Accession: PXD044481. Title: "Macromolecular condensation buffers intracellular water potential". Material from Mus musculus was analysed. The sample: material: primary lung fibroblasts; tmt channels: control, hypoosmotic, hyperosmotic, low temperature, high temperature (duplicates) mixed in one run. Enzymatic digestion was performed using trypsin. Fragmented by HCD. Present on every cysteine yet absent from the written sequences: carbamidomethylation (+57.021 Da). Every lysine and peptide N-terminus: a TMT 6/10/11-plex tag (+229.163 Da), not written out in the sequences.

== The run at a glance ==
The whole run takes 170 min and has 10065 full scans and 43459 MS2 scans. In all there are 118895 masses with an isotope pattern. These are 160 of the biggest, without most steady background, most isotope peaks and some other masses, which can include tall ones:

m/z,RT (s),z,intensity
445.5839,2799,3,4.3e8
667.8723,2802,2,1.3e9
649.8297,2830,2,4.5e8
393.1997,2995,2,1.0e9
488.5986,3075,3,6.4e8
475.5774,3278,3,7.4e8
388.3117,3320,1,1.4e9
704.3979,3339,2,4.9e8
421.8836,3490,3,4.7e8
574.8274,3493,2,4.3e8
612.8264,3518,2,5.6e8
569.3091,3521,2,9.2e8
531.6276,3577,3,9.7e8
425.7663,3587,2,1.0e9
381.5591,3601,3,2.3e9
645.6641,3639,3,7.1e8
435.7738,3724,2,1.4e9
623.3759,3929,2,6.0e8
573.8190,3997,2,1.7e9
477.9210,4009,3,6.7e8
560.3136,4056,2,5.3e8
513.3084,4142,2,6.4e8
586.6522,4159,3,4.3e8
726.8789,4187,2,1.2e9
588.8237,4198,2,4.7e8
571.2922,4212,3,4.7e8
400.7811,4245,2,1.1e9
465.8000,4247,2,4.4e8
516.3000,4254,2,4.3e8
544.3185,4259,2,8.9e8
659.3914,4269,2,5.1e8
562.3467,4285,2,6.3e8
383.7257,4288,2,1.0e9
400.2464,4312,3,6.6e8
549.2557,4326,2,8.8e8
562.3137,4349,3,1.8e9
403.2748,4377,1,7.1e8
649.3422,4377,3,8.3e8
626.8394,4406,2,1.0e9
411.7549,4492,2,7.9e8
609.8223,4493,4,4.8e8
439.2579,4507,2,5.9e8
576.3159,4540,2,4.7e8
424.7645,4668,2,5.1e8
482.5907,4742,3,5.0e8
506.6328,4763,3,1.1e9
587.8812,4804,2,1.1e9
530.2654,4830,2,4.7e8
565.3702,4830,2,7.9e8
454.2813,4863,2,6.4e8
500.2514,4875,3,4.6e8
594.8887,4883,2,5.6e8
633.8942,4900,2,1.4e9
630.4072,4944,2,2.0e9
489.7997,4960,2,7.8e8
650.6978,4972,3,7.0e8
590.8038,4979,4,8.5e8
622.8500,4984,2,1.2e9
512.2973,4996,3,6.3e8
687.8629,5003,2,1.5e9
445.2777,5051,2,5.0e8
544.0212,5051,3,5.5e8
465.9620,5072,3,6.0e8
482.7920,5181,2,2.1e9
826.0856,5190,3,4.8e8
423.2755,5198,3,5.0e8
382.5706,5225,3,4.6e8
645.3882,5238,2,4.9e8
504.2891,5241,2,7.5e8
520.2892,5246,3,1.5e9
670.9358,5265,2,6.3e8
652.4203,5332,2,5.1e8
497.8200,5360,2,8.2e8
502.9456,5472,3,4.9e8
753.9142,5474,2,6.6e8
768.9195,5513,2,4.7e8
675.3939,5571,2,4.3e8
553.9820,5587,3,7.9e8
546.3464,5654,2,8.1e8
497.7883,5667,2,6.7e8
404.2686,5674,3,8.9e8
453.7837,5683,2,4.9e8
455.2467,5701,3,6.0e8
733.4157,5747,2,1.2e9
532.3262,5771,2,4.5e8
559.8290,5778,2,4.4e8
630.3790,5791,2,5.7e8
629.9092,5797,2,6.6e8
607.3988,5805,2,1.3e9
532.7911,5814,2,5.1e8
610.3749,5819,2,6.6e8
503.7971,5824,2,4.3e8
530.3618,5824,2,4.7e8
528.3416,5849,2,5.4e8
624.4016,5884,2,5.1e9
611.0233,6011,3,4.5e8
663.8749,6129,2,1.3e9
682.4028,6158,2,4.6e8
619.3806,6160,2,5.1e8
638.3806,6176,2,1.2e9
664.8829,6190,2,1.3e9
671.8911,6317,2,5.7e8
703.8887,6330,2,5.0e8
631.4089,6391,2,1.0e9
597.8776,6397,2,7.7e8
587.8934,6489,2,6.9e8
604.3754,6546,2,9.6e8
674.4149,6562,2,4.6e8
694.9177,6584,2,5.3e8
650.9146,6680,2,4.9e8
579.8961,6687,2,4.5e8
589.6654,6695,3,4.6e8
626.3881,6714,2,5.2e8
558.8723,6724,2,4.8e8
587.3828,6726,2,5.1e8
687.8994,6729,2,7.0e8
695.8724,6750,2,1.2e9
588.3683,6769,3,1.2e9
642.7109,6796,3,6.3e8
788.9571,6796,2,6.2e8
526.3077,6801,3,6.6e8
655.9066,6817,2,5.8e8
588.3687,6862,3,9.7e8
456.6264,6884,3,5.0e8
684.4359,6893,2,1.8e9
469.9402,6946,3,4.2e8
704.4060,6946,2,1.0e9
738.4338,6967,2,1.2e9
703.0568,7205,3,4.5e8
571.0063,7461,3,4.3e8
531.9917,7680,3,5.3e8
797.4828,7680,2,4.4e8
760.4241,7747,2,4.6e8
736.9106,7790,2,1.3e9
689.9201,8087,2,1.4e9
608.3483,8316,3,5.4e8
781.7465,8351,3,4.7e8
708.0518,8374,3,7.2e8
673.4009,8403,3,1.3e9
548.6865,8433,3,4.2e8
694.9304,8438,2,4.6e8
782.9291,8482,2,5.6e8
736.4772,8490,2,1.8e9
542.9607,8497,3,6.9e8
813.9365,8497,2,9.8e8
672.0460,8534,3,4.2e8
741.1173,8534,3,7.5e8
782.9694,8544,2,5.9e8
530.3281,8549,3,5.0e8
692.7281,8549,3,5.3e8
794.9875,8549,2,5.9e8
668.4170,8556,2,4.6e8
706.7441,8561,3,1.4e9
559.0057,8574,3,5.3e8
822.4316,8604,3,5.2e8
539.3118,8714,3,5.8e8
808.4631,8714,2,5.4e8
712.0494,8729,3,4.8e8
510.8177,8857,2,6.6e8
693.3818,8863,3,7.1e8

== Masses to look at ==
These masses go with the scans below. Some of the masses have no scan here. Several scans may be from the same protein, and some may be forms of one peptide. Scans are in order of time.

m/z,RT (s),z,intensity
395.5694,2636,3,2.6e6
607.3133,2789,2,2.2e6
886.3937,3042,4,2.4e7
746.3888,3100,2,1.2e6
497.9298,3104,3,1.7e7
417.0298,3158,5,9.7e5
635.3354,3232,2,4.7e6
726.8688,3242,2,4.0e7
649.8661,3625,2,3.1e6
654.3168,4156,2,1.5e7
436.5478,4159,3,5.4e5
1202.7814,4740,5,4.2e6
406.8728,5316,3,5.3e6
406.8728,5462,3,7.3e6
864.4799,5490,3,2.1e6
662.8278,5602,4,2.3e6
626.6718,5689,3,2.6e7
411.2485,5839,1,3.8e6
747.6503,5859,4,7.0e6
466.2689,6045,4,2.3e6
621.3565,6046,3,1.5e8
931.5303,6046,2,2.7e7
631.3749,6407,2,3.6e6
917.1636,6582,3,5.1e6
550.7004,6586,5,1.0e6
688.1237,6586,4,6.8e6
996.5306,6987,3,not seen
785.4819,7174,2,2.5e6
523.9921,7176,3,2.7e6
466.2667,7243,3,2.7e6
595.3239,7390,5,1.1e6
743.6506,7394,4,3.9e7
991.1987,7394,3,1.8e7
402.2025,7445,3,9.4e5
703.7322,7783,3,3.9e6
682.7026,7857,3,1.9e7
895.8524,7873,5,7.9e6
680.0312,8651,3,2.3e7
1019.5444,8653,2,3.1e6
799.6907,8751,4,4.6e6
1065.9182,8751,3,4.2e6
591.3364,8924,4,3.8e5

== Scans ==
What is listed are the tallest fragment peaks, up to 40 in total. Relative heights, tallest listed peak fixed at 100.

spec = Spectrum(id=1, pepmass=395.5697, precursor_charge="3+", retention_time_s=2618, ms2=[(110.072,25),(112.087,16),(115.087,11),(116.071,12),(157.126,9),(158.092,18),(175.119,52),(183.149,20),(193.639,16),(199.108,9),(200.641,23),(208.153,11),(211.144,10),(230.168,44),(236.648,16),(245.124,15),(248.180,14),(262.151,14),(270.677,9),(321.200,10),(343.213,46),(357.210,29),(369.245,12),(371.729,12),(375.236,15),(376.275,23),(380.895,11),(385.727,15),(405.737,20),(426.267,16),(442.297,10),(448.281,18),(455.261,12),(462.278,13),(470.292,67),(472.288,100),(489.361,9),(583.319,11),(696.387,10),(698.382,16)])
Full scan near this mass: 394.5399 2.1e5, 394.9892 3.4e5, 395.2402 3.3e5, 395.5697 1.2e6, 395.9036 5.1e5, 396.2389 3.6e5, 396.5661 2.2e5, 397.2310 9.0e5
Top hit: RTPEPLSR, probability 99%
Protein: Protein HID1 (Hid1, Q8R1F6)
Fragment ions: 112.087 (Imm-R-NH3); 158.092 (y1-NH3); 175.119 (y1); 183.149 (int(PL-CO)); 193.639 (b1 2+); 199.108 (int(TP)); 211.144 (int(PL)); 230.168 (tag ion); 236.648 (y4 2+); 245.124 (y2-NH3); 262.151 (y2); 357.210 (b4 2+); 375.236 (y3); 405.737 (b5 2+); 455.261 (y4-NH3); 462.278 (b6 2+); 470.292 (b2-NH3); 472.288 (y4); 583.319 (y5-H2O); 696.387 (b4-NH3); 698.382 (y6)

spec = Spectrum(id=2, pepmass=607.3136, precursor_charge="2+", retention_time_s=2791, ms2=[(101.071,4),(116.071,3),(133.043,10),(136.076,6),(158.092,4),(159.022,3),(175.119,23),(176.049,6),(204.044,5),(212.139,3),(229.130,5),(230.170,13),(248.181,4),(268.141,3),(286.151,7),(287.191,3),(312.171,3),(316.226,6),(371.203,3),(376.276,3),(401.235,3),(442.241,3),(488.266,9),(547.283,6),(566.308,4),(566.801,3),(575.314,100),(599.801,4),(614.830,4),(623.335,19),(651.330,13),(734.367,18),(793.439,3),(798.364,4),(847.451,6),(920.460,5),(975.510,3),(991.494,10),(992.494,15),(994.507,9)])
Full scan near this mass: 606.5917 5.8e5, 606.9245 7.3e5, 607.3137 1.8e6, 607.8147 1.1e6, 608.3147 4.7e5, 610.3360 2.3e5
Top hit: GNSYM(+15.99)IQR, probability 99%
Protein: Integrin alpha-3 (Itga3, Q62470)
Fragment ions: 101.071 (Imm-Q); 136.076 (Imm-Y); 158.092 (y1-NH3); 175.119 (y1); 230.170 (tag ion); 286.151 (y2-NH3); 287.191 (b1); 401.235 (b2); 488.266 (b3); 575.314 (precursor-CH4SO 2+); 623.335 (a4); 651.330 (b4); 734.367 (b5-CH4SO); 798.364 (b5); 847.451 (b6-CH4SO); 975.510 (b7-CH4SO)

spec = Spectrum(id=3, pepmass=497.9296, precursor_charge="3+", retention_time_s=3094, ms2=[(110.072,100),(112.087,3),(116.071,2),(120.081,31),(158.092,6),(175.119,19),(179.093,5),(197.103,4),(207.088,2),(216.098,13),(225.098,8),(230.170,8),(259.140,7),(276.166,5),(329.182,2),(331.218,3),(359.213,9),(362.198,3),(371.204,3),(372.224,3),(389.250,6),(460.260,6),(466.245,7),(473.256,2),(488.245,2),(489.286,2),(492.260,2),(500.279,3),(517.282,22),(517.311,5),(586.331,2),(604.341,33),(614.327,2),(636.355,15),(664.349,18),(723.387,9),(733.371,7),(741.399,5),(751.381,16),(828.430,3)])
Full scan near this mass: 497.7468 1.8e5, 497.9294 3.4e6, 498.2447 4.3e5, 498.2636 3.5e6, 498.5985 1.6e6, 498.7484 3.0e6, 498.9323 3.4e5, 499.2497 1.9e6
Top hit: ETGFSHSQITR, probability 99%
Protein: Calcineurin B homologous protein 1 (Chp1, P61022)
Fragment ions: 110.072 (Imm-H); 112.087 (Imm-R-NH3); 120.081 (Imm-F); 158.092 (y1-NH3); 175.119 (y1); 197.103 (int(SH-CO)); 207.088 (int(SH-H2O)); 216.098 (int(SQ)); 225.098 (int(SH)); 230.170 (tag ion); 259.140 (y2-NH3); 276.166 (y2); 329.182 (int(SQI)); 331.218 (a1); 359.213 (b1); 362.198 (y6-H2O 2+); 371.204 (y6 2+); 372.224 (y3-NH3); 389.250 (y3); 460.260 (b2); 488.245 (b7 2+); 489.286 (a3); 500.279 (y4-NH3); 517.282 (b3); 517.311 (y4); 586.331 (y5-H2O); 604.341 (y5); 636.355 (a4); 664.349 (b4); 723.387 (y6-H2O); 733.371 (b5-H2O); 741.399 (y6); 751.381 (b5); 828.430 (y7)

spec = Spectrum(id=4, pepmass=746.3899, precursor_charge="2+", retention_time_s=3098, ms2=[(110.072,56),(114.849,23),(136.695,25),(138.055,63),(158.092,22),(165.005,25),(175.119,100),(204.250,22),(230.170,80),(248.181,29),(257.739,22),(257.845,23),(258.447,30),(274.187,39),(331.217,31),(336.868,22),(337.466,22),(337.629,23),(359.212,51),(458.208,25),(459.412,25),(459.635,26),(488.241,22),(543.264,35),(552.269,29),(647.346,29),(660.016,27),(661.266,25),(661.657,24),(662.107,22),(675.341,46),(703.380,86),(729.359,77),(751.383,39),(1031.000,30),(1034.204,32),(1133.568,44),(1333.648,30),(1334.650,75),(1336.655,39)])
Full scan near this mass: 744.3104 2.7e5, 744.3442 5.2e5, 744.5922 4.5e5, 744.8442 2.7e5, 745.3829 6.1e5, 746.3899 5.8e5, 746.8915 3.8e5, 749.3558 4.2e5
Same neutral mass as scan 3, in a different charge state and at about the same time. The peaks in common include that scan's b1, b5, b7 2+ and y1.
Top hit: ETGFSHSQITR, probability 99%
Protein: Calcineurin B homologous protein 1 (Chp1, P61022)
Fragment ions: 110.072 (Imm-H); 158.092 (y1-NH3); 175.119 (y1); 230.170 (tag ion); 331.217 (a1); 359.212 (b1); 488.241 (b7 2+); 543.264 (b8-H2O 2+); 552.269 (b8 2+); 751.383 (b5); 1133.568 (y10)

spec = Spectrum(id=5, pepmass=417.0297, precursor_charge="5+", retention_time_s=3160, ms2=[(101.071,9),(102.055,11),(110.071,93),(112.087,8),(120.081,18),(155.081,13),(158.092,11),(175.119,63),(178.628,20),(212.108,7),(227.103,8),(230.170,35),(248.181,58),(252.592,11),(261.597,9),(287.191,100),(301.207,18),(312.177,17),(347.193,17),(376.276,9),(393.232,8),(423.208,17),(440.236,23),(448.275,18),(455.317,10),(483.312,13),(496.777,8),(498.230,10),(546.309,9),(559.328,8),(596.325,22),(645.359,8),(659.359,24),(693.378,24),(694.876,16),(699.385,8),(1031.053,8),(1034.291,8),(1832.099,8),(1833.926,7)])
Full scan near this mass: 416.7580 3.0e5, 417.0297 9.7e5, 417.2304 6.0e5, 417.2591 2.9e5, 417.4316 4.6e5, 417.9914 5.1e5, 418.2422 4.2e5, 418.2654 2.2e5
Top hit: GPVSEHRVPEAPGVQHR, probability 99%
Protein: Protein FAM110C (Fam110c, Q8VE94)
Fragment ions: 101.071 (Imm-Q); 102.055 (Imm-E); 110.071 (Imm-H); 112.087 (Imm-R-NH3); 155.081 (int(PG)); 158.092 (y1-NH3); 175.119 (y1); 212.108 (y3-NH3 2+); 227.103 (int(PE)); 230.170 (tag ion); 287.191 (b1); 312.177 (y2); 347.193 (y6 2+); 393.232 (int(HRV)); 423.208 (y3-NH3); 440.236 (y3); 455.317 (a3); 483.312 (b3); 496.777 (b7 2+); 546.309 (b8 2+); 596.325 (y5); 659.359 (b10 2+); 693.378 (y6); 694.876 (b11 2+); 699.385 (b5)

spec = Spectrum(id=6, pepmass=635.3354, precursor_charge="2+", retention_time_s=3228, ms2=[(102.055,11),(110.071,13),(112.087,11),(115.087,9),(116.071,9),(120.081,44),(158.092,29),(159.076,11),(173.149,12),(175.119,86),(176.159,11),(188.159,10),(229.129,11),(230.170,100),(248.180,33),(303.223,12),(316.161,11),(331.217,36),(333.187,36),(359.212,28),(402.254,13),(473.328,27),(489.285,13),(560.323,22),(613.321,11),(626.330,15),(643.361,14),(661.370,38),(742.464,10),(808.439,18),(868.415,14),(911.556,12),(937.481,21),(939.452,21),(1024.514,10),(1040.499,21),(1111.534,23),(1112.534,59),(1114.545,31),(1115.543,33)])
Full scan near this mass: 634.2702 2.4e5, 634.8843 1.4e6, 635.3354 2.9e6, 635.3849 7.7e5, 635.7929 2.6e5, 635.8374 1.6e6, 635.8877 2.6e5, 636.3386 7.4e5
Top hit: TASATFESAR, probability 99%
Protein: Zinc transporter ZIP11 (Slc39a11, Q8BWY7)
Fragment ions: 102.055 (Imm-E); 112.087 (Imm-R-NH3); 120.081 (Imm-F); 158.092 (y1-NH3); 159.076 (int(AS)); 175.119 (y1); 229.129 (y2-NH3); 230.170 (tag ion); 303.223 (a1); 316.161 (y3-NH3); 331.217 (b1); 333.187 (y3); 402.254 (b2); 489.285 (b3); 560.323 (b4); 626.330 (precursor-H2O 2+); 643.361 (b5-H2O); 661.370 (b5); 808.439 (b6); 868.415 (y8); 937.481 (b7); 939.452 (y9); 1024.514 (b8)

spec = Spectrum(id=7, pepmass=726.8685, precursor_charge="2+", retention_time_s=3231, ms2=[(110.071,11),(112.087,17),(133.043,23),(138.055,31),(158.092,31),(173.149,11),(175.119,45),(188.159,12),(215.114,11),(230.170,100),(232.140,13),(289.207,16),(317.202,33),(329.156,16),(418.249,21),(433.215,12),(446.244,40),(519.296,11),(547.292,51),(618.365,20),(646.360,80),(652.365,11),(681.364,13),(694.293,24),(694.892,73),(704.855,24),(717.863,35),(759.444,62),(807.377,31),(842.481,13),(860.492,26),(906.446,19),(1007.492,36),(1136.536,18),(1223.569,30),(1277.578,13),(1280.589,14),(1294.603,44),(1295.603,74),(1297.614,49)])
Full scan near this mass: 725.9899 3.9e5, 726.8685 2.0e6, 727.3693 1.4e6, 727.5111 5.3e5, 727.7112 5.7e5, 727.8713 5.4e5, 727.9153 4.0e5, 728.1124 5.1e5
Top hit: SETVLTCSNGR, probability 99%
Protein: Integrin alpha-3 (Itga3, Q62470)
Fragment ions: 112.087 (Imm-R-NH3); 133.043 (Imm-C(cam)); 158.092 (y1-NH3); 175.119 (y1); 215.114 (y2-NH3); 230.170 (tag ion); 232.140 (y2); 289.207 (a1); 317.202 (b1); 329.156 (y3-NH3); 418.249 (a2); 433.215 (y4); 446.244 (b2); 519.296 (a3); 547.292 (b3); 618.365 (a4); 646.360 (b4); 694.293 (y6); 717.863 (precursor-H2O 2+); 759.444 (b5); 807.377 (y7); 842.481 (b6-H2O); 860.492 (b6); 906.446 (y8); 1007.492 (y9); 1136.536 (y10)

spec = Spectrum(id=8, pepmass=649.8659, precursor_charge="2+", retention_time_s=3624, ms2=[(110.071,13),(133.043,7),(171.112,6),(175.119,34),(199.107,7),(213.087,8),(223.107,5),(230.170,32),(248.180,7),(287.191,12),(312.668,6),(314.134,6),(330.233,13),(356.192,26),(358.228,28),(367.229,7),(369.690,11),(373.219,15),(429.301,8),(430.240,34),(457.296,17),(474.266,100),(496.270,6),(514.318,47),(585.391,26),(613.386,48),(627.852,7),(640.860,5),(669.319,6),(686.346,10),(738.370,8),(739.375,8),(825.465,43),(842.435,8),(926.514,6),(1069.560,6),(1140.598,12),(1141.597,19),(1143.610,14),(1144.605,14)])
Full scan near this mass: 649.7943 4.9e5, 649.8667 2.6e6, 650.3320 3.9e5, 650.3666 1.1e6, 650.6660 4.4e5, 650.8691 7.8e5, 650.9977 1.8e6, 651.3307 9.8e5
Top hit: GAVGVPDTPTR, probability 99%
Protein: Integrin beta-4 (Itgb4, A2A863)
Fragment ions: 171.112 (int(AV)); 175.119 (y1); 199.107 (int(TP)); 213.087 (int(PD)); 230.170 (tag ion); 287.191 (b1); 314.134 (int(PDT)); 330.233 (a2); 356.192 (y3-NH3); 358.228 (b2); 373.219 (y3); 429.301 (a3); 457.296 (b3); 474.266 (y4); 514.318 (b4); 585.391 (a5); 613.386 (b5); 640.860 (precursor-H2O 2+); 669.319 (y6-NH3); 686.346 (y6); 825.465 (b7); 842.435 (y8); 926.514 (b8)

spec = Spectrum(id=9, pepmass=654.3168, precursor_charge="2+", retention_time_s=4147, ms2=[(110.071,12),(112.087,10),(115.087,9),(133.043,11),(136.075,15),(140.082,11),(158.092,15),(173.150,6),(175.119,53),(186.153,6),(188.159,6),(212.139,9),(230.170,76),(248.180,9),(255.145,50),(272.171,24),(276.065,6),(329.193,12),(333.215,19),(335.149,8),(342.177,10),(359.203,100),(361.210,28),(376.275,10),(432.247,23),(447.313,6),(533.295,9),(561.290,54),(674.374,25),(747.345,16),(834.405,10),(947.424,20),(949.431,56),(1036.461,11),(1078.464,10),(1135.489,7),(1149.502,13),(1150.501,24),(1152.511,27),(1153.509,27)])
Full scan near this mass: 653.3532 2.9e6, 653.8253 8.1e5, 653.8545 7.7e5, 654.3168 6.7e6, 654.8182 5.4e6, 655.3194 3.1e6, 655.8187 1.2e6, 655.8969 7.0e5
Top hit: MAELCDSPR, probability 99%
Protein: Caspase-8 (Casp8, O89110)
Fragment ions: 112.087 (Imm-R-NH3); 133.043 (Imm-C(cam)); 158.092 (y1-NH3); 175.119 (y1); 230.170 (tag ion); 255.145 (y2-NH3); 272.171 (y2); 276.065 (int(CD)); 333.215 (a1); 342.177 (y3-NH3); 359.203 (y3); 361.210 (b1); 432.247 (b2); 533.295 (a3); 561.290 (b3); 674.374 (b4); 747.345 (y6); 834.405 (b5); 947.424 (y8); 949.431 (b6); 1036.461 (b7)

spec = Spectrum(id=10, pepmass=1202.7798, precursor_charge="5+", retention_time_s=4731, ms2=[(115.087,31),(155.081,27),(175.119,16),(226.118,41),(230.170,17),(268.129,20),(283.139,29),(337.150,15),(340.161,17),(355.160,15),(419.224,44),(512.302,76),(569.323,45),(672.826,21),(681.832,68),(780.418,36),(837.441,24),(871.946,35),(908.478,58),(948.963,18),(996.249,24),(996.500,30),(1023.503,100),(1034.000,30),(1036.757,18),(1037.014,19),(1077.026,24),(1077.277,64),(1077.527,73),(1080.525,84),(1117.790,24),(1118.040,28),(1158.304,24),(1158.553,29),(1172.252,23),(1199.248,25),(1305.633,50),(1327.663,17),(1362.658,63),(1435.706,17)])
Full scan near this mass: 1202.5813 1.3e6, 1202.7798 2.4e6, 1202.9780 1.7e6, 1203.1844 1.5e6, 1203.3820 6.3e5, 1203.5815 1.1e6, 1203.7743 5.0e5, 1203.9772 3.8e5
Top hit: unknown

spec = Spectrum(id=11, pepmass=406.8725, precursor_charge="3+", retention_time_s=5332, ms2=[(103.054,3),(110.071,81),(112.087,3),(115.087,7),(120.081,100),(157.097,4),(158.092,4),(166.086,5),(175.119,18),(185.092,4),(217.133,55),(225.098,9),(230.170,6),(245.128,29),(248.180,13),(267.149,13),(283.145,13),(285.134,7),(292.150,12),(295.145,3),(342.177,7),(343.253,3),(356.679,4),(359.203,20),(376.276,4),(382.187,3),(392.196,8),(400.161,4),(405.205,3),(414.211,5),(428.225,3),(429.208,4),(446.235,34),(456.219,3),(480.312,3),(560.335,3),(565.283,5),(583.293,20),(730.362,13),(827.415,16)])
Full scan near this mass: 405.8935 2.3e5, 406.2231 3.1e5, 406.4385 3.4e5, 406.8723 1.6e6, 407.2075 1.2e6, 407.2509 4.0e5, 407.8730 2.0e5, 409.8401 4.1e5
Top hit: VDGDNPESR isolated at M+1, probability 30%; alternatively DNDREPSR isolated at M+1, probability 10%
Different peptides fit this precursor.
Protein: Integrin beta-4 (Itgb4, A2A863), if the peptide is right
Fragment ions, taking the likeliest candidate: 112.087 (Imm-R-NH3); 158.092 (y1-NH3); 175.119 (y1); 230.170 (tag ion); 245.128 (y2-NH3); 730.362 (b5); 827.415 (b6)

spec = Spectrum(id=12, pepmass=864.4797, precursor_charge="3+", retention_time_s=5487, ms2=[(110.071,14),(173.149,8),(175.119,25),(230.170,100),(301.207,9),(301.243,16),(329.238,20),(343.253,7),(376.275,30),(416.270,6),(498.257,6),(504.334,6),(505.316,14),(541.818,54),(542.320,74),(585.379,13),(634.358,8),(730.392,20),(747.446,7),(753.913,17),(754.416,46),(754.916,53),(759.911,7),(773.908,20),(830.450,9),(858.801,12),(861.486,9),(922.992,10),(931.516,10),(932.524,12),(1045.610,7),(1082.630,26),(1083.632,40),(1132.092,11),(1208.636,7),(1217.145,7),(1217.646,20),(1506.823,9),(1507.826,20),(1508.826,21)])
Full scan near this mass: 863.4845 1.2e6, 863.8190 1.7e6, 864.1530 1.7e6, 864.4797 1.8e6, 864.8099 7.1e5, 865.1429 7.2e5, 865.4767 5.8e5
Top hit: VSQADESNKEIANLEEK, probability 90%
Protein: Biorientation of chromosomes in cell division protein 1-like 1 (Bod1l, E9Q6J5)
Fragment ions: 230.170 (tag ion); 301.243 (a1); 329.238 (b1); 376.275 (y1); 416.270 (b2); 505.316 (y2); 634.358 (y3); 730.392 (b5); 747.446 (y4); 773.908 (b10 2+); 830.450 (b11 2+); 858.801 (precursor-NH3 3+); 861.486 (y5); 922.992 (b13 2+); 931.516 (y12 2+); 932.524 (y6); 1045.610 (y7); 1132.092 (y16 2+)

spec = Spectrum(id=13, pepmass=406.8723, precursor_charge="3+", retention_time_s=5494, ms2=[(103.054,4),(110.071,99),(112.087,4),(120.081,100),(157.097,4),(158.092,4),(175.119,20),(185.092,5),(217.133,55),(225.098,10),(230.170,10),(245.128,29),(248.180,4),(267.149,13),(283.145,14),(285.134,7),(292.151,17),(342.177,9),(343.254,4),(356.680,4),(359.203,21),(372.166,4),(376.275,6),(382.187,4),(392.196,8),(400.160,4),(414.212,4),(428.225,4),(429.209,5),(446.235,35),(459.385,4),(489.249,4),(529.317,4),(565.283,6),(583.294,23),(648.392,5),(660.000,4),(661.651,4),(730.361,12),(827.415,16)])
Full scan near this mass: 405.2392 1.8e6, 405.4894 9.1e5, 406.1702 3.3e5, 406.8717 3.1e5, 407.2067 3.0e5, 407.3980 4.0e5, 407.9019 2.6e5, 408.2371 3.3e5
Top hit: VDGDNPESR isolated at M+1, probability 30%; alternatively DNDREPSR isolated at M+1, probability 10%
Different peptides fit this precursor.
Protein: Integrin beta-4 (Itgb4, A2A863), if the peptide is right
Fragment ions, taking the likeliest candidate: 112.087 (Imm-R-NH3); 158.092 (y1-NH3); 175.119 (y1); 230.170 (tag ion); 245.128 (y2-NH3); 730.361 (b5); 827.415 (b6)

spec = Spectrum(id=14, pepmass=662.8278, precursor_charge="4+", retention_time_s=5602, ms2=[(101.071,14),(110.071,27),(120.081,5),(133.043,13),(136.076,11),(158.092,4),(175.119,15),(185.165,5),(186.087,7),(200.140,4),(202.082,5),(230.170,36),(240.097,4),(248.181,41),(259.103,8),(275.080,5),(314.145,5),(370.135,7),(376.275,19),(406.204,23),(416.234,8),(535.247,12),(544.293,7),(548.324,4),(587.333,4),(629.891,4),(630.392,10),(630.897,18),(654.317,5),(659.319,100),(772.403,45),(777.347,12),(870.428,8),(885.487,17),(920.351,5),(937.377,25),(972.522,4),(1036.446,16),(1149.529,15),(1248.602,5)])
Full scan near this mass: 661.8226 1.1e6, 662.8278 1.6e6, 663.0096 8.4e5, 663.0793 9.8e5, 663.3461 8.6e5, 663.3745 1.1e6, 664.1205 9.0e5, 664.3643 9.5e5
Top hit: GEQDLISNGQQVLVCNQEGSSR isolated at M+1, probability 80%; alternatively GEQDLISN(+0.98)GQQVLVCNQEGSSR, probability 15%
The 1 Da shift has two readings: isotope or deamidation.
Protein: ATP-dependent (S)-NAD(P)H-hydrate dehydratase (Naxd, Q9CZ42)
Fragment ions, taking the likeliest candidate: 101.071 (Imm-Q); 133.043 (Imm-C(cam)); 158.092 (y1-NH3); 175.119 (y1); 186.087 (int(GQ)); 202.082 (int(SN)); 230.170 (tag ion); 259.103 (int(SNG)); 275.080 (int(CN)); 314.145 (int(GQQ)); 406.204 (y4); 416.234 (b2); 535.247 (y5); 544.293 (b3); 659.319 (b4); 772.403 (b5); 777.347 (y7); 885.487 (b6); 920.351 (y8-NH3); 937.377 (y8); 972.522 (b7); 1036.446 (y9); 1149.529 (y10); 1248.602 (y11)

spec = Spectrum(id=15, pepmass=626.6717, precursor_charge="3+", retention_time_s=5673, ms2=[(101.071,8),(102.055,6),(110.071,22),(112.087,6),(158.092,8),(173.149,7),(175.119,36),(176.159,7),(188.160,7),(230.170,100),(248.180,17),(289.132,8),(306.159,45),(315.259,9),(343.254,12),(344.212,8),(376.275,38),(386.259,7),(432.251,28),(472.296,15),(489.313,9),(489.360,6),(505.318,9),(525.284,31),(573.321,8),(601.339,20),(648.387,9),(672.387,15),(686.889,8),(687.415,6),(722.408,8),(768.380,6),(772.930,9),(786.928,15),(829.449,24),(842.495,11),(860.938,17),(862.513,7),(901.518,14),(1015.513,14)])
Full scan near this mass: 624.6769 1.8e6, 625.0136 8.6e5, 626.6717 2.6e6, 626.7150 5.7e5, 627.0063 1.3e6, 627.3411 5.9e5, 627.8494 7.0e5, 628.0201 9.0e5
Top hit: LEELDADKAEMR, probability 99%
Protein: ATP-binding cassette sub-family F member 2 (Abcf2, Q99LE6)
Fragment ions: 102.055 (Imm-E); 112.087 (Imm-R-NH3); 158.092 (y1-NH3); 175.119 (y1); 230.170 (tag ion); 289.132 (y2-NH3); 306.159 (y2); 315.259 (a1); 343.254 (b1); 432.251 (y5 2+); 472.296 (b2); 525.284 (y7 2+); 601.339 (b3); 686.889 (b8 2+); 722.408 (b9 2+); 768.380 (y11 2+); 786.928 (b10 2+); 829.449 (b5); 1015.513 (b7)

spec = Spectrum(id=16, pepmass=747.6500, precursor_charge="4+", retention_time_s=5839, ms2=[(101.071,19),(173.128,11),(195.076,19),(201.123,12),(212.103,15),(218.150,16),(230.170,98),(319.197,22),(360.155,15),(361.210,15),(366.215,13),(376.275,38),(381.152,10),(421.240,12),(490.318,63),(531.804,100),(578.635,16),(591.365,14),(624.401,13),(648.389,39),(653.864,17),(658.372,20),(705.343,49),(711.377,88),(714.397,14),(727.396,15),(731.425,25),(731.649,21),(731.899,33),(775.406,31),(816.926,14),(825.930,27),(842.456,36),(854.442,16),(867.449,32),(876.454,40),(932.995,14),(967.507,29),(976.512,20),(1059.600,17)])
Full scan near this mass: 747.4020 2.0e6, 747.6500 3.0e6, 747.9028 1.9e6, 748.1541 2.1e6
Top hit: MQTDKPFDQTTISLQM(+15.99)GTNK, probability 99%
Protein: Calponin-3 (Cnn3, Q9DAW9)
Fragment ions: 101.071 (Imm-Q); 173.128 (int(IS-CO)); 201.123 (int(IS)); 230.170 (tag ion); 360.155 (int(PFD)); 361.210 (b1); 376.275 (y1); 490.318 (y2); 531.804 (b5 2+); 591.365 (y3); 648.389 (y4); 653.864 (b7 2+); 705.343 (b4); 711.377 (b8 2+); 731.425 (y5-CH4SO); 731.649 (precursor-CH4SO 4+); 731.899 (precursor-CH4SO 4+ iso1); 775.406 (b9 2+); 816.926 (b10-H2O 2+); 825.930 (b10 2+); 867.449 (b11-H2O 2+); 876.454 (b11 2+); 932.995 (b12 2+); 967.507 (b13-H2O 2+); 976.512 (b13 2+); 1059.600 (y8-CH4SO)

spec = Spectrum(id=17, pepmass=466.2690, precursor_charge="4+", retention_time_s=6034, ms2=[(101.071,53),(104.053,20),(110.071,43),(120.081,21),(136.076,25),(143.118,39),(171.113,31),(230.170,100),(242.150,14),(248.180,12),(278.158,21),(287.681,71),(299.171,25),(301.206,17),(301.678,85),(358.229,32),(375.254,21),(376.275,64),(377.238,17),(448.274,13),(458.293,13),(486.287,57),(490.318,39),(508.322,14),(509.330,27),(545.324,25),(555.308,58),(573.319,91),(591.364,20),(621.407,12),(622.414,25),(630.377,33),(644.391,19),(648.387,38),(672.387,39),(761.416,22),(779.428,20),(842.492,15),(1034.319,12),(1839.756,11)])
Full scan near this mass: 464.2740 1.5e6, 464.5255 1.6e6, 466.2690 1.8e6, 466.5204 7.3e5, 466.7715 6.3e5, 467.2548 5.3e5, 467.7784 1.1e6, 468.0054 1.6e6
Top hit: AGQSVIGLQMGTNK, probability 99%
Protein: Calponin-3 (Cnn3, Q9DAW9)
Fragment ions: 101.071 (Imm-Q); 104.053 (Imm-M); 143.118 (int(IG-CO)); 171.113 (int(IG)); 230.170 (tag ion); 242.150 (int(LQ)); 299.171 (int(GLQ)); 301.206 (b1); 358.229 (b2); 376.275 (y1); 458.293 (a3); 486.287 (b3); 490.318 (y2); 545.324 (a4); 555.308 (b4-H2O); 573.319 (b4); 591.364 (y3); 630.377 (y4-H2O); 644.391 (a5); 648.387 (y4); 672.387 (b5); 761.416 (y5-H2O); 779.428 (y5); 842.492 (b7)

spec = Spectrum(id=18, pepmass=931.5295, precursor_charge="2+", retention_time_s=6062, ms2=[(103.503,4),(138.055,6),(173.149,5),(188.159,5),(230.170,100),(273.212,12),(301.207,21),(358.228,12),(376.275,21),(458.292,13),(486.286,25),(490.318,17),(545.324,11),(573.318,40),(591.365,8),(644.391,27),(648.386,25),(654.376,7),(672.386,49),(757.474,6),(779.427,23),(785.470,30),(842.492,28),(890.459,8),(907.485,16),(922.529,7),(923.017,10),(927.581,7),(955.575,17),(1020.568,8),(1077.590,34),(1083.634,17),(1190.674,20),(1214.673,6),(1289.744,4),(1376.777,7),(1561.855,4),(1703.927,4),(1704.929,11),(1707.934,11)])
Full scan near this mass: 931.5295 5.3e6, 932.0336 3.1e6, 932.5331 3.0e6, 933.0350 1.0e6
The same neutral mass as scan 17, at another charge and at about the same time. Recurring here: scan 17's b4, b5, b7, y1, y2, y3, y4 and y5.
Top hit: AGQSVIGLQMGTNK, probability 99%
Protein: Calponin-3 (Cnn3, Q9DAW9)
Fragment ions: 230.170 (tag ion); 273.212 (a1); 301.207 (b1); 358.228 (b2); 376.275 (y1); 458.292 (a3); 486.286 (b3); 490.318 (y2); 545.324 (a4); 573.318 (b4); 591.365 (y3); 644.391 (a5); 648.386 (y4); 654.376 (b5-H2O); 672.386 (b5); 757.474 (a6); 779.427 (y5); 785.470 (b6); 842.492 (b7); 890.459 (y6-NH3); 907.485 (y6); 922.529 (precursor-H2O 2+); 923.017 (precursor-NH3 2+); 927.581 (a8); 955.575 (b8); 1020.568 (y7); 1077.590 (y8); 1083.634 (b9); 1190.674 (y9); 1214.673 (b10); 1289.744 (y10); 1376.777 (y11); 1561.855 (y13)

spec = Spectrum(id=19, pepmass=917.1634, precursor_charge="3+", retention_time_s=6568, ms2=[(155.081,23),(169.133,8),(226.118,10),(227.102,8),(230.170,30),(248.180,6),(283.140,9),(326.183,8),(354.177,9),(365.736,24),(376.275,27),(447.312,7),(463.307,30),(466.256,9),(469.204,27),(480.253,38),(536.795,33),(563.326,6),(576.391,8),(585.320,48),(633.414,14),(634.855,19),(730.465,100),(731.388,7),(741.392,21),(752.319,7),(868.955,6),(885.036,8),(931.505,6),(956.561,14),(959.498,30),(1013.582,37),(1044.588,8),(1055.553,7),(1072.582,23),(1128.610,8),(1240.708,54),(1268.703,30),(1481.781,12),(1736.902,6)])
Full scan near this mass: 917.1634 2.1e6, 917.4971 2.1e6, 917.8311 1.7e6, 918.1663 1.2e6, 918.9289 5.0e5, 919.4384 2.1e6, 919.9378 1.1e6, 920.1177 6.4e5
Top hit: RESEVELPVPGAGADGPEPGLSK, probability 99%
Protein: RNA binding protein fox-1 homolog 2 (Rbfox2, Q8BP71)
Fragment ions: 155.081 (int(PG)); 226.118 (int(PGA)); 227.102 (int(PE)); 230.170 (tag ion); 283.140 (int(PGAG)); 354.177 (int(PGAGA)); 365.736 (y5 2+); 376.275 (y1); 463.307 (y2); 469.204 (int(PGAGAD)); 480.253 (b6 2+); 536.795 (b7 2+); 576.391 (y3); 585.320 (b8 2+); 633.414 (y4); 634.855 (b9 2+); 730.465 (y5); 731.388 (b4); 741.392 (y14 2+); 868.955 (b15 2+); 931.505 (a6); 956.561 (y7); 959.498 (b6); 1013.582 (y8); 1044.588 (a7); 1055.553 (b7-NH3); 1072.582 (b7); 1128.610 (y9); 1240.708 (a9); 1268.703 (b9); 1481.781 (y14); 1736.902 (b15)

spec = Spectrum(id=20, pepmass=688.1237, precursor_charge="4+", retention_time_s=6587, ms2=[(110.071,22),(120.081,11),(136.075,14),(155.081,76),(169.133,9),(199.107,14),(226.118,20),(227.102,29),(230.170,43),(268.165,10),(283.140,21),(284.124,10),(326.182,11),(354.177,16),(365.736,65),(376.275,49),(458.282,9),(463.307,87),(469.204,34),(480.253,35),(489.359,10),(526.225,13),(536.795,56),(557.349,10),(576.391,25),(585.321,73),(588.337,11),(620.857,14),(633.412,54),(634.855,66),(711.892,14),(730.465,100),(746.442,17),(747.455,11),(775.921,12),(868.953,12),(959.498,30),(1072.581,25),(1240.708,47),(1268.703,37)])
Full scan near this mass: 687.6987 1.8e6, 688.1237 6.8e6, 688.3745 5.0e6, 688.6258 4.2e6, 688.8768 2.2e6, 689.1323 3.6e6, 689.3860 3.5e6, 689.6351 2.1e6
The same neutral mass as scan 19, at another charge and at about the same time. Shared peaks include that scan's b9 2+, b15 2+, y1, y2, y3, y4, y5 and y5 2+.
Top hit: RESEVELPVPGAGADGPEPGLSK, probability 99%
Protein: RNA binding protein fox-1 homolog 2 (Rbfox2, Q8BP71)
Fragment ions: 155.081 (int(PG)); 199.107 (int(PE-CO)); 226.118 (int(PGA)); 227.102 (int(PE)); 230.170 (tag ion); 268.165 (int(PGL)); 283.140 (int(PGAG)); 284.124 (int(GPE)); 354.177 (int(PGAGA)); 365.736 (y5 2+); 376.275 (y1); 463.307 (y2); 469.204 (int(PGAGAD)); 480.253 (b6 2+); 536.795 (b7 2+); 576.391 (y3); 585.321 (b8 2+); 633.412 (y4); 634.855 (b9 2+); 711.892 (b11 2+); 730.465 (y5); 775.921 (b13 2+); 868.953 (b15 2+); 959.498 (b6); 1072.581 (b7); 1240.708 (a9); 1268.703 (b9)

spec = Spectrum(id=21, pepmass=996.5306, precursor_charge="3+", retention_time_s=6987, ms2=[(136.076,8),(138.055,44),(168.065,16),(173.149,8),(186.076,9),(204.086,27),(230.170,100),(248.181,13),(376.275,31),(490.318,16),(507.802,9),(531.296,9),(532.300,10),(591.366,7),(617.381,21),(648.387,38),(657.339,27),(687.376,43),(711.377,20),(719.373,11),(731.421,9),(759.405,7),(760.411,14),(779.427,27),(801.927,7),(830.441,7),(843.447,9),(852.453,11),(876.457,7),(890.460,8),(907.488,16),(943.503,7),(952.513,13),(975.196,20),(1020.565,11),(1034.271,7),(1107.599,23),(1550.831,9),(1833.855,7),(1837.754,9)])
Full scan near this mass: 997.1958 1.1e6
The same neutral mass as scan 16, in a different charge state, but 19 min later. A modification may sit on another residue here, which would move the fragments between the two sites. Shared peaks include scan 16's y1, y2, y3 and y4.
Top hit: M(+15.99)QTDKPFDQTTISLQMGTNK, probability 90%
Protein: Calponin-3 (Cnn3, Q9DAW9)
Fragment ions: 230.170 (tag ion); 376.275 (y1); 490.318 (y2); 591.366 (y3); 648.387 (y4); 657.339 (b4-CH4SO); 719.373 (b8 2+); 779.427 (y5); 890.460 (y6-NH3); 907.488 (y6); 975.196 (precursor-CH4SO 3+); 1020.565 (y7); 1107.599 (y8); 1550.831 (y12)

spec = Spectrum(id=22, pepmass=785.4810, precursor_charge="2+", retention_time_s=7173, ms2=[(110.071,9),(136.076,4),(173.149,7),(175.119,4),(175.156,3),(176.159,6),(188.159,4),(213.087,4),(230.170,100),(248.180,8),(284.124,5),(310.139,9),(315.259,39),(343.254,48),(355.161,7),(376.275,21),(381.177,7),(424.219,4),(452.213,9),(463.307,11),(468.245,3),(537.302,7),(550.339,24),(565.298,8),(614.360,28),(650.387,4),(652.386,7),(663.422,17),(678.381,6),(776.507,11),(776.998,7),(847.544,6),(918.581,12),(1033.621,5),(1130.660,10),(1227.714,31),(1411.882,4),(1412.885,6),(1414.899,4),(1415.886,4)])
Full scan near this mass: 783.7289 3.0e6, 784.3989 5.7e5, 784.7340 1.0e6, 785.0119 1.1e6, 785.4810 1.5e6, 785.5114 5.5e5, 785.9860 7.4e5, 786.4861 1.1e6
Top hit: LPPDAALLSSK, probability 99%
Protein: TBC1 domain family member 10A (Tbc1d10a, P58802)
Fragment ions: 213.087 (int(PD)); 230.170 (tag ion); 284.124 (int(PDA)); 310.139 (int(PPD)); 315.259 (a1); 343.254 (b1); 355.161 (int(PDAA)); 376.275 (y1); 381.177 (int(PPDA)); 452.213 (int(PPDAA)); 463.307 (y2); 468.245 (int(PDAAL)); 550.339 (y3); 565.298 (int(PPDAAL)); 614.360 (y10 2+); 652.386 (b4); 663.422 (y4); 776.507 (y5); 847.544 (y6); 918.581 (y7); 1130.660 (y9); 1227.714 (y10)

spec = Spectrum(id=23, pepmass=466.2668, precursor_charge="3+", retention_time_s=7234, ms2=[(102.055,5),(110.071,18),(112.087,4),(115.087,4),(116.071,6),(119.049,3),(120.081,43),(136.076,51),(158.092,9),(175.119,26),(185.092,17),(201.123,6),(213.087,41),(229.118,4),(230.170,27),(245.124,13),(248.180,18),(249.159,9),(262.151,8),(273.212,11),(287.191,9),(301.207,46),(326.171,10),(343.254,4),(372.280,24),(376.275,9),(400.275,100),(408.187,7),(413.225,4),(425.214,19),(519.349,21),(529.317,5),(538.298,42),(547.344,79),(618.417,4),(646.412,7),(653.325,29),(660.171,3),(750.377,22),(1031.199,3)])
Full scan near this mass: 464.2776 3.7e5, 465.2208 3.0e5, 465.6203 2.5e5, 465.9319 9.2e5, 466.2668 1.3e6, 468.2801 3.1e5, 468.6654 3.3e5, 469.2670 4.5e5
Top hit: AVFVPDIYSR isolated at M+1, probability 99%
Protein: E3 UFM1-protein ligase 1 (Ufl1, Q8CCJ3)
Fragment ions: 112.087 (Imm-R-NH3); 120.081 (Imm-F); 136.076 (Imm-Y); 158.092 (y1-NH3); 175.119 (y1); 185.092 (int(PD-CO)); 201.123 (int(DI-CO)); 213.087 (int(PD)); 229.118 (int(DI)); 230.170 (tag ion); 245.124 (y2-NH3); 262.151 (y2); 273.212 (a1); 301.207 (b1); 326.171 (int(PDI)); 372.280 (a2); 400.275 (b2); 408.187 (y3-NH3); 425.214 (y3); 519.349 (a3); 538.298 (y4); 547.344 (b3); 618.417 (a4); 646.412 (b4); 653.325 (y5); 750.377 (y6)

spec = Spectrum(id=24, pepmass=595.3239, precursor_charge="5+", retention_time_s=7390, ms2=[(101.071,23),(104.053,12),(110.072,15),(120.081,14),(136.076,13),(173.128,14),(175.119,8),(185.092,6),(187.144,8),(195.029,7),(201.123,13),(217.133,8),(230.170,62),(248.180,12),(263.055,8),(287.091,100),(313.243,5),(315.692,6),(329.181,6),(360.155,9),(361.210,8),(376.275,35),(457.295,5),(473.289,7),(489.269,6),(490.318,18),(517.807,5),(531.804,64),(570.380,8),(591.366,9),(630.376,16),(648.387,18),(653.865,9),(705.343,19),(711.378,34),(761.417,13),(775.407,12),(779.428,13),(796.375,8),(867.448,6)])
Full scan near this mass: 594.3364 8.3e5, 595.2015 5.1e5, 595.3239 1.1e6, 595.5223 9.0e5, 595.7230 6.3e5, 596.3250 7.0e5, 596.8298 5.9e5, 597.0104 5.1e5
Top hit: MQTDKPFDQTTISLQMGTNK isolated at M+1, probability 99%
Protein: Calponin-3 (Cnn3, Q9DAW9)
Fragment ions: 101.071 (Imm-Q); 104.053 (Imm-M); 120.081 (Imm-F); 173.128 (int(IS-CO)); 201.123 (int(IS)); 230.170 (tag ion); 315.692 (y4-H2O 2+); 329.181 (int(SLQ)); 360.155 (int(PFD)); 361.210 (b1); 376.275 (y1); 473.289 (y2-NH3); 489.269 (b2); 490.318 (y2); 531.804 (b5 2+); 591.366 (y3); 630.376 (y4-H2O); 648.387 (y4); 653.865 (b7 2+); 705.343 (b4); 711.378 (b8 2+); 761.417 (y5-H2O); 775.407 (b9 2+); 779.428 (y5); 867.448 (b11-H2O 2+)

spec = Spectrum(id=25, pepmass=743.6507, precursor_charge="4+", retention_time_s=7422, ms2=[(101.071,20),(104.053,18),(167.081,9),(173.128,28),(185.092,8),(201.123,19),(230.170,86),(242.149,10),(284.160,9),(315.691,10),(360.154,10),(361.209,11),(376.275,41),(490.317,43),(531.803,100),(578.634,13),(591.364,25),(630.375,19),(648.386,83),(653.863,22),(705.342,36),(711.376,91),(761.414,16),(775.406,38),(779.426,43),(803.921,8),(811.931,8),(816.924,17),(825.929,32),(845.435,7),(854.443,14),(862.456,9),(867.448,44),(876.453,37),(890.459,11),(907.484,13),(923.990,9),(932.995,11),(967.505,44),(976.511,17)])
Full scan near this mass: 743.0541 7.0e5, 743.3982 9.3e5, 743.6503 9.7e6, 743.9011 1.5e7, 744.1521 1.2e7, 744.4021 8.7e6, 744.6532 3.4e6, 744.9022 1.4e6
Relative to scan 21, the neutral mass is about 16.00 Da lighter. Recurring here: that scan's y1, y2, y3, y4, y5 and y6. Moved by the same mass, divided by the ion's charge: that scan's b8 2+ to 711.376.
Top hit: MQTDKPFDQTTISLQMGTNK, probability 99%
Protein: Calponin-3 (Cnn3, Q9DAW9)
Fragment ions: 101.071 (Imm-Q); 104.053 (Imm-M); 173.128 (int(IS-CO)); 201.123 (int(IS)); 230.170 (tag ion); 242.149 (int(LQ)); 315.691 (y4-H2O 2+); 360.154 (int(PFD)); 361.209 (b1); 376.275 (y1); 490.317 (y2); 531.803 (b5 2+); 591.364 (y3); 630.375 (y4-H2O); 648.386 (y4); 653.863 (b7 2+); 705.342 (b4); 711.376 (b8 2+); 761.414 (y5-H2O); 775.406 (b9 2+); 779.426 (y5); 816.924 (b10-H2O 2+); 825.929 (b10 2+); 867.448 (b11-H2O 2+); 876.453 (b11 2+); 890.459 (y6-NH3); 907.484 (y6); 923.990 (b12-H2O 2+); 932.995 (b12 2+); 967.505 (b13-H2O 2+); 976.511 (b13 2+)

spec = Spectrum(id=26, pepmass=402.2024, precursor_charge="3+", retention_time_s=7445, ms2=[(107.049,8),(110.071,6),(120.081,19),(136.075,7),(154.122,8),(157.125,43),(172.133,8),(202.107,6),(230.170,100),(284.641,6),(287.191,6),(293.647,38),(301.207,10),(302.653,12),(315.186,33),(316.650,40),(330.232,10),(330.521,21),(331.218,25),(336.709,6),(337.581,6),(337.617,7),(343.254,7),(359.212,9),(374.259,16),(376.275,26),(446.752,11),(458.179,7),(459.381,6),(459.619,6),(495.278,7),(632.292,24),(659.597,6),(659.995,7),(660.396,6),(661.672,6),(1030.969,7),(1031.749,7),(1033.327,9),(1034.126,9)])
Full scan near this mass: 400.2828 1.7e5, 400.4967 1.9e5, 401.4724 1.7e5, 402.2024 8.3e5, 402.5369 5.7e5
Top hit: not identified

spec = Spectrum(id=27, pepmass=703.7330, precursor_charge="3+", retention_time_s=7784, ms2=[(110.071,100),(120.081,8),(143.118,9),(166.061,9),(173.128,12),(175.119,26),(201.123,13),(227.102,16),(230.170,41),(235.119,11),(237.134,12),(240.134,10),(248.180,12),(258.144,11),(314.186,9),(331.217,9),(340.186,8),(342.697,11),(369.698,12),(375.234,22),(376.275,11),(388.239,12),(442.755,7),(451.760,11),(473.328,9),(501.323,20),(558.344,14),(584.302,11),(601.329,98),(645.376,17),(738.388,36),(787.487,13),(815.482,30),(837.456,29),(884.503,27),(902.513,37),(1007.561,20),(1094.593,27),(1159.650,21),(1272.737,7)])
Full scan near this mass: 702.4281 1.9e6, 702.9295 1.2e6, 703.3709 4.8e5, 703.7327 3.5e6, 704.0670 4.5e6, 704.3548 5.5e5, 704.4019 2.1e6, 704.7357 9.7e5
Top hit: TGIGSGLSLSGIVHPELSR, probability 99%
Protein: Very long-chain specific acyl-CoA dehydrogenase, mitochondrial (Acadvl, P50544)
Fragment ions: 110.071 (Imm-H); 173.128 (int(LS-CO)); 175.119 (y1); 201.123 (int(LS)); 227.102 (int(PE)); 230.170 (tag ion); 235.119 (int(HP)); 237.134 (int(VH)); 240.134 (int(IGS-H2O)); 258.144 (int(IGS)); 331.217 (b1); 340.186 (int(PEL)); 369.698 (y6 2+); 375.234 (y3); 388.239 (b2); 473.328 (a3); 501.323 (b3); 558.344 (b4); 584.302 (y5-NH3); 601.329 (y5); 645.376 (b5); 738.388 (y6); 787.487 (a7); 815.482 (b7); 837.456 (y7); 884.503 (b8-H2O); 902.513 (b8); 1007.561 (y9); 1094.593 (y10); 1159.650 (b11); 1272.737 (b12)

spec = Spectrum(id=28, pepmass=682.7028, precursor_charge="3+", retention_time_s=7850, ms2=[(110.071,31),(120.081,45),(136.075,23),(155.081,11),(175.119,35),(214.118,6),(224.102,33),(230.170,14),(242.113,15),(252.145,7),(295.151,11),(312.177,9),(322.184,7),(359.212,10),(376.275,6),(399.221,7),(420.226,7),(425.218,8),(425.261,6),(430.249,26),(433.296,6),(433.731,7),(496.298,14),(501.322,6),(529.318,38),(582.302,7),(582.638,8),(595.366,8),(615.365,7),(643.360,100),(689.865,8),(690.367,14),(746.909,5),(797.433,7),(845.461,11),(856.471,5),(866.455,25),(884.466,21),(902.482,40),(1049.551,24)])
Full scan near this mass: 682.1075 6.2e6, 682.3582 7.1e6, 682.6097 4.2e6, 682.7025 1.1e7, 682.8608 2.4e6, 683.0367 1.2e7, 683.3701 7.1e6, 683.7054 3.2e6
Top hit: EAVNPGSLFGYSVALHR, probability 99%
Protein: Integrin alpha-3 (Itga3, Q62470)
Fragment ions: 110.071 (Imm-H); 120.081 (Imm-F); 136.075 (Imm-Y); 155.081 (int(PG)); 175.119 (y1); 214.118 (int(VN)); 224.102 (int(PGS-H2O)); 230.170 (tag ion); 242.113 (int(PGS)); 295.151 (y2-NH3); 312.177 (y2); 322.184 (int(ALH)); 359.212 (b1); 425.261 (y3); 430.249 (b2); 496.298 (y4); 501.322 (a3); 529.318 (b3); 595.366 (y5); 615.365 (a4); 643.360 (b4); 797.433 (b6); 845.461 (y7); 856.471 (a7); 866.455 (b7-H2O); 884.466 (b7); 902.482 (y8); 1049.551 (y9)

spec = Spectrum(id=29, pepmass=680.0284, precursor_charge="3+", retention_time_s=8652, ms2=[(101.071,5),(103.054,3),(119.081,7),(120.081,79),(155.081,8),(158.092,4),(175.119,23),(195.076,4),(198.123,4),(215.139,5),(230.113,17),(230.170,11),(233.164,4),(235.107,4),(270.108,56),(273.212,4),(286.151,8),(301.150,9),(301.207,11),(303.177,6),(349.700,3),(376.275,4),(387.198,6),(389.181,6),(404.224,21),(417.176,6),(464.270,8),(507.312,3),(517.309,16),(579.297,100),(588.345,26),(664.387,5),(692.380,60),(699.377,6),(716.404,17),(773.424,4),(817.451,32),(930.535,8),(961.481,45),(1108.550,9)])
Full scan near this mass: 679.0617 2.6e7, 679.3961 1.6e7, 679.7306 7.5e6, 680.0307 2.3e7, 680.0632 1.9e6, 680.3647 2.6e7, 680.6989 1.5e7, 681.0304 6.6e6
Top hit: AYDLPGDFLTQALTQR, probability 99%
Protein: E3 UFM1-protein ligase 1 (Ufl1, Q8CCJ3)
Fragment ions: 101.071 (Imm-Q); 120.081 (Imm-F); 155.081 (int(PG)); 158.092 (y1-NH3); 175.119 (y1); 215.139 (int(LT)); 230.113 (int(TQ)); 230.170 (tag ion); 270.108 (int(PGD)); 273.212 (a1); 286.151 (y2-NH3); 301.150 (int(TQA)); 301.207 (b1); 303.177 (y2); 349.700 (y6-H2O 2+); 387.198 (y3-NH3); 404.224 (y3); 417.176 (int(PGDF)); 464.270 (b2); 517.309 (y4); 579.297 (b3); 588.345 (y5); 664.387 (a4); 692.380 (b4); 699.377 (y6-NH3); 716.404 (y6); 817.451 (y7); 930.535 (y8); 961.481 (b7); 1108.550 (b8)

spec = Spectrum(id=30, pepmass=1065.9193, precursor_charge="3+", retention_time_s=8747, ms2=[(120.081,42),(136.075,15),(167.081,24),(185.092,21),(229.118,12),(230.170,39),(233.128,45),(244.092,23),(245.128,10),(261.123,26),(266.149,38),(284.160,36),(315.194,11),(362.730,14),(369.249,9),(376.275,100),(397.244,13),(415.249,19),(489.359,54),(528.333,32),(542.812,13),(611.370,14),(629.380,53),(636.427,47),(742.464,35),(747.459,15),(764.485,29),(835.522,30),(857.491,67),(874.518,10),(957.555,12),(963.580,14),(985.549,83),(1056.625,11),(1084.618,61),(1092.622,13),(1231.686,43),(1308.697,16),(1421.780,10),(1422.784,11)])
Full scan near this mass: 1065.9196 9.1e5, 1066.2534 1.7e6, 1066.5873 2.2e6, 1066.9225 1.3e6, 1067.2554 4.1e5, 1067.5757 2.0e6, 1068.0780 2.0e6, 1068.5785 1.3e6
Top hit: GQLTIDQVFPYPSVLSEEQAQFLK, probability 99%
Protein: Very long-chain specific acyl-CoA dehydrogenase, mitochondrial (Acadvl, P50544)
Fragment ions: 120.081 (Imm-F); 136.075 (Imm-Y); 167.081 (int(PS-H2O)); 185.092 (int(PS)); 229.118 (int(ID)); 230.170 (tag ion); 233.128 (int(PY-CO)); 244.092 (int(DQ)); 245.128 (int(FP)); 261.123 (int(PY)); 266.149 (int(PSV-H2O)); 284.160 (int(PSV)); 376.275 (y1); 397.244 (int(PSVL)); 415.249 (b2); 489.359 (y2); 528.333 (b3); 611.370 (b4-H2O); 629.380 (b4); 636.427 (y3); 742.464 (b5); 747.459 (y4-NH3); 764.485 (y4); 835.522 (y5); 857.491 (b6); 957.555 (a7); 963.580 (y6); 985.549 (b7); 1056.625 (a8); 1084.618 (b8); 1092.622 (y7); 1231.686 (b9); 1308.697 (y9); 1421.780 (y10); 1422.784 (y10 iso1)

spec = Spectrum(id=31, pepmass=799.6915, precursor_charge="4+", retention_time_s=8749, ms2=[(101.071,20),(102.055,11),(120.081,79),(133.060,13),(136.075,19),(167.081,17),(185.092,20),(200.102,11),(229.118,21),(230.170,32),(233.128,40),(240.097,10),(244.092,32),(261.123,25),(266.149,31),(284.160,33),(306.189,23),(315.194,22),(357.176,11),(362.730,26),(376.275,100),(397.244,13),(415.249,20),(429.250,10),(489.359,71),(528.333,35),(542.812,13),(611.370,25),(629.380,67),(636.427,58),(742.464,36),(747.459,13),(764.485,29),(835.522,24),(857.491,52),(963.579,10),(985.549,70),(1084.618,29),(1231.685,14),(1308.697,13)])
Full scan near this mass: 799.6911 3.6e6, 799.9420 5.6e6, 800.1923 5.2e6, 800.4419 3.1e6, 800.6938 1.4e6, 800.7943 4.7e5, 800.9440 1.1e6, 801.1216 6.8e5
Same neutral mass as scan 30, in a different charge state and at about the same time. Shared peaks include scan 30's b9, y1, y2, y3, y4, y5, y6 and y9.
Top hit: GQLTIDQVFPYPSVLSEEQAQFLK, probability 99%
Protein: Very long-chain specific acyl-CoA dehydrogenase, mitochondrial (Acadvl, P50544)
Fragment ions: 101.071 (Imm-Q); 102.055 (Imm-E); 120.081 (Imm-F); 136.075 (Imm-Y); 167.081 (int(PS-H2O)); 185.092 (int(PS)); 200.102 (int(QA)); 229.118 (int(ID)); 230.170 (tag ion); 233.128 (int(PY-CO)); 244.092 (int(DQ)); 261.123 (int(PY)); 266.149 (int(PSV-H2O)); 284.160 (int(PSV)); 357.176 (int(IDQ)); 376.275 (y1); 397.244 (int(PSVL)); 415.249 (b2); 489.359 (y2); 528.333 (b3); 611.370 (b4-H2O); 629.380 (b4); 636.427 (y3); 742.464 (b5); 747.459 (y4-NH3); 764.485 (y4); 835.522 (y5); 857.491 (b6); 963.579 (y6); 985.549 (b7); 1084.618 (b8); 1231.685 (b9); 1308.697 (y9)

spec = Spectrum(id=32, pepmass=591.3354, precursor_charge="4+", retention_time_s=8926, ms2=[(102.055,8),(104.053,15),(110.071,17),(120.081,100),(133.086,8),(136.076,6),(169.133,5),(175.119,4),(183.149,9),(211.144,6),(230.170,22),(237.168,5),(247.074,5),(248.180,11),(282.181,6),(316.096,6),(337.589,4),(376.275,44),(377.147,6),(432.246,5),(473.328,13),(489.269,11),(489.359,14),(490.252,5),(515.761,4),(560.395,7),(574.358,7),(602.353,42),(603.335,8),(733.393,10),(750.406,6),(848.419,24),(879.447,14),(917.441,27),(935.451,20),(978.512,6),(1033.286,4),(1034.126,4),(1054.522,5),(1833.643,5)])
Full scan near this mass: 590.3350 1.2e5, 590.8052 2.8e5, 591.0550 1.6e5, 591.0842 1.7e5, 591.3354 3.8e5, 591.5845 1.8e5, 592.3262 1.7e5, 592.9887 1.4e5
Top hit: EMIFEVLAPLAENDAIK isolated at M+1, probability 98%
Protein: Rap1 GTPase-GDP dissociation stimulator 1 (Rap1gds1, E9Q912)
Fragment ions: 102.055 (Imm-E); 104.053 (Imm-M); 120.081 (Imm-F); 183.149 (int(PL-CO)); 211.144 (int(PL)); 230.170 (tag ion); 282.181 (int(LAP)); 376.275 (y1); 489.269 (int(IFEV)); 489.359 (y2); 490.252 (b2); 560.395 (y3); 603.335 (b3); 750.406 (b4); 879.447 (b5); 978.512 (b6)

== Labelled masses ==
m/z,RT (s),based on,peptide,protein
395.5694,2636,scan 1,RTPEPLSR,Hid1
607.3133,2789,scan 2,GNSYM(+15.99)IQR,Itga3
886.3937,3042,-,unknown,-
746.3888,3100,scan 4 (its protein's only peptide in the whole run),ETGFSHSQITR,Chp1 (rests on one peptide)
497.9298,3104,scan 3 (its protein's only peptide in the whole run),ETGFSHSQITR,Chp1 (rests on one peptide)
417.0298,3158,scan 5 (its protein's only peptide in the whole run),GPVSEHRVPEAPGVQHR,Fam110c (rests on one peptide)
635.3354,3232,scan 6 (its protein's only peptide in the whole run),TASATFESAR,Slc39a11 (rests on one peptide)
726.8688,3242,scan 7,SETVLTCSNGR,Itga3
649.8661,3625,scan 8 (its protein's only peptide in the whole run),GAVGVPDTPTR,Itgb4 (rests on one peptide)
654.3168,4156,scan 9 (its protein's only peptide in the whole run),MAELCDSPR,Casp8 (rests on one peptide)
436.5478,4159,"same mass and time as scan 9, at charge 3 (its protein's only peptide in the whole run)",MAELCDSPR,Casp8 (rests on one peptide)
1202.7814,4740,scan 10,unknown,-
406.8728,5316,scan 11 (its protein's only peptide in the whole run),VDGDNPESR isolated at M+1 (only a guess),"Itgb4, if the peptide is right (rests on one peptide)"
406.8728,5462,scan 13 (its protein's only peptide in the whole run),VDGDNPESR isolated at M+1 (only a guess),"Itgb4, if the peptide is right (rests on one peptide)"
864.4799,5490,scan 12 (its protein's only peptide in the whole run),VSQADESNKEIANLEEK,Bod1l (rests on one peptide)
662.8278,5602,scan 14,GEQDLISNGQQVLVCNQEGSSR isolated at M+1 (uncertain),Naxd
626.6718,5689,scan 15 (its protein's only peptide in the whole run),LEELDADKAEMR,Abcf2 (rests on one peptide)
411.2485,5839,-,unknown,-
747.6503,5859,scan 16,MQTDKPFDQTTISLQM(+15.99)GTNK,Cnn3
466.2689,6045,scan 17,AGQSVIGLQMGTNK,Cnn3
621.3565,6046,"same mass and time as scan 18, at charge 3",AGQSVIGLQMGTNK,Cnn3
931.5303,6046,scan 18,AGQSVIGLQMGTNK,Cnn3
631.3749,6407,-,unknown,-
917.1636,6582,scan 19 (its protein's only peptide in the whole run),RESEVELPVPGAGADGPEPGLSK,Rbfox2 (rests on one peptide)
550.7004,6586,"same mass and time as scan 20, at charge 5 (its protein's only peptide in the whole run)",RESEVELPVPGAGADGPEPGLSK,Rbfox2 (rests on one peptide)
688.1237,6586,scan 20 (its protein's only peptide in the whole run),RESEVELPVPGAGADGPEPGLSK,Rbfox2 (rests on one peptide)
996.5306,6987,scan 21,M(+15.99)QTDKPFDQTTISLQMGTNK,Cnn3
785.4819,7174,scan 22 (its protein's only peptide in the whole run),LPPDAALLSSK,Tbc1d10a (rests on one peptide)
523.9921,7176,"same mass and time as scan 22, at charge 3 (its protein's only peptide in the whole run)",LPPDAALLSSK,Tbc1d10a (rests on one peptide)
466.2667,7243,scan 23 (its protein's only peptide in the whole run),AVFVPDIYSR isolated at M+1,Ufl1 (rests on one peptide)
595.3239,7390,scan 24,MQTDKPFDQTTISLQMGTNK isolated at M+1,Cnn3
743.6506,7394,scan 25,MQTDKPFDQTTISLQMGTNK,Cnn3
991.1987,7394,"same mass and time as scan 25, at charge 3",MQTDKPFDQTTISLQMGTNK,Cnn3
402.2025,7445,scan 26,unknown,-
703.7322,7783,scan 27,TGIGSGLSLSGIVHPELSR,Acadvl
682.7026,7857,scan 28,EAVNPGSLFGYSVALHR,Itga3
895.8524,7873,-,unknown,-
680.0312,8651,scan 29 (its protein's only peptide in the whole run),AYDLPGDFLTQALTQR,Ufl1 (rests on one peptide)
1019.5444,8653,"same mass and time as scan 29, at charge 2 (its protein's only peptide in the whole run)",AYDLPGDFLTQALTQR,Ufl1 (rests on one peptide)
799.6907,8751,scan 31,GQLTIDQVFPYPSVLSEEQAQFLK,Acadvl
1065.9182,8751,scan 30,GQLTIDQVFPYPSVLSEEQAQFLK,Acadvl
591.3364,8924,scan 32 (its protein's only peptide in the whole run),EMIFEVLAPLAENDAIK isolated at M+1,Rap1gds1 (rests on one peptide)

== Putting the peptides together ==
- Scans 2, 7 and 28: 3 peptides of Integrin alpha-3 (Itga3, Q62470). These scans cover residues 44-60, 222-229 and 900-910 of its 1053 residues.
- Scans 16, 17, 18, 21, 24 and 25: 2 peptides of Calponin-3 (Cnn3, Q9DAW9). These scans cover residues 159-172 and 193-212 of its 330 residues.
- Scans 23 and 29: 2 peptides of E3 UFM1-protein ligase 1 (Ufl1, Q8CCJ3). These scans cover residues 145-160 and 242-251 of its 793 residues.
- Scans 27, 30 and 31: 2 peptides of Very long-chain specific acyl-CoA dehydrogenase, mitochondrial (Acadvl, P50544). These scans cover residues 81-104 and 514-532 of its 656 residues.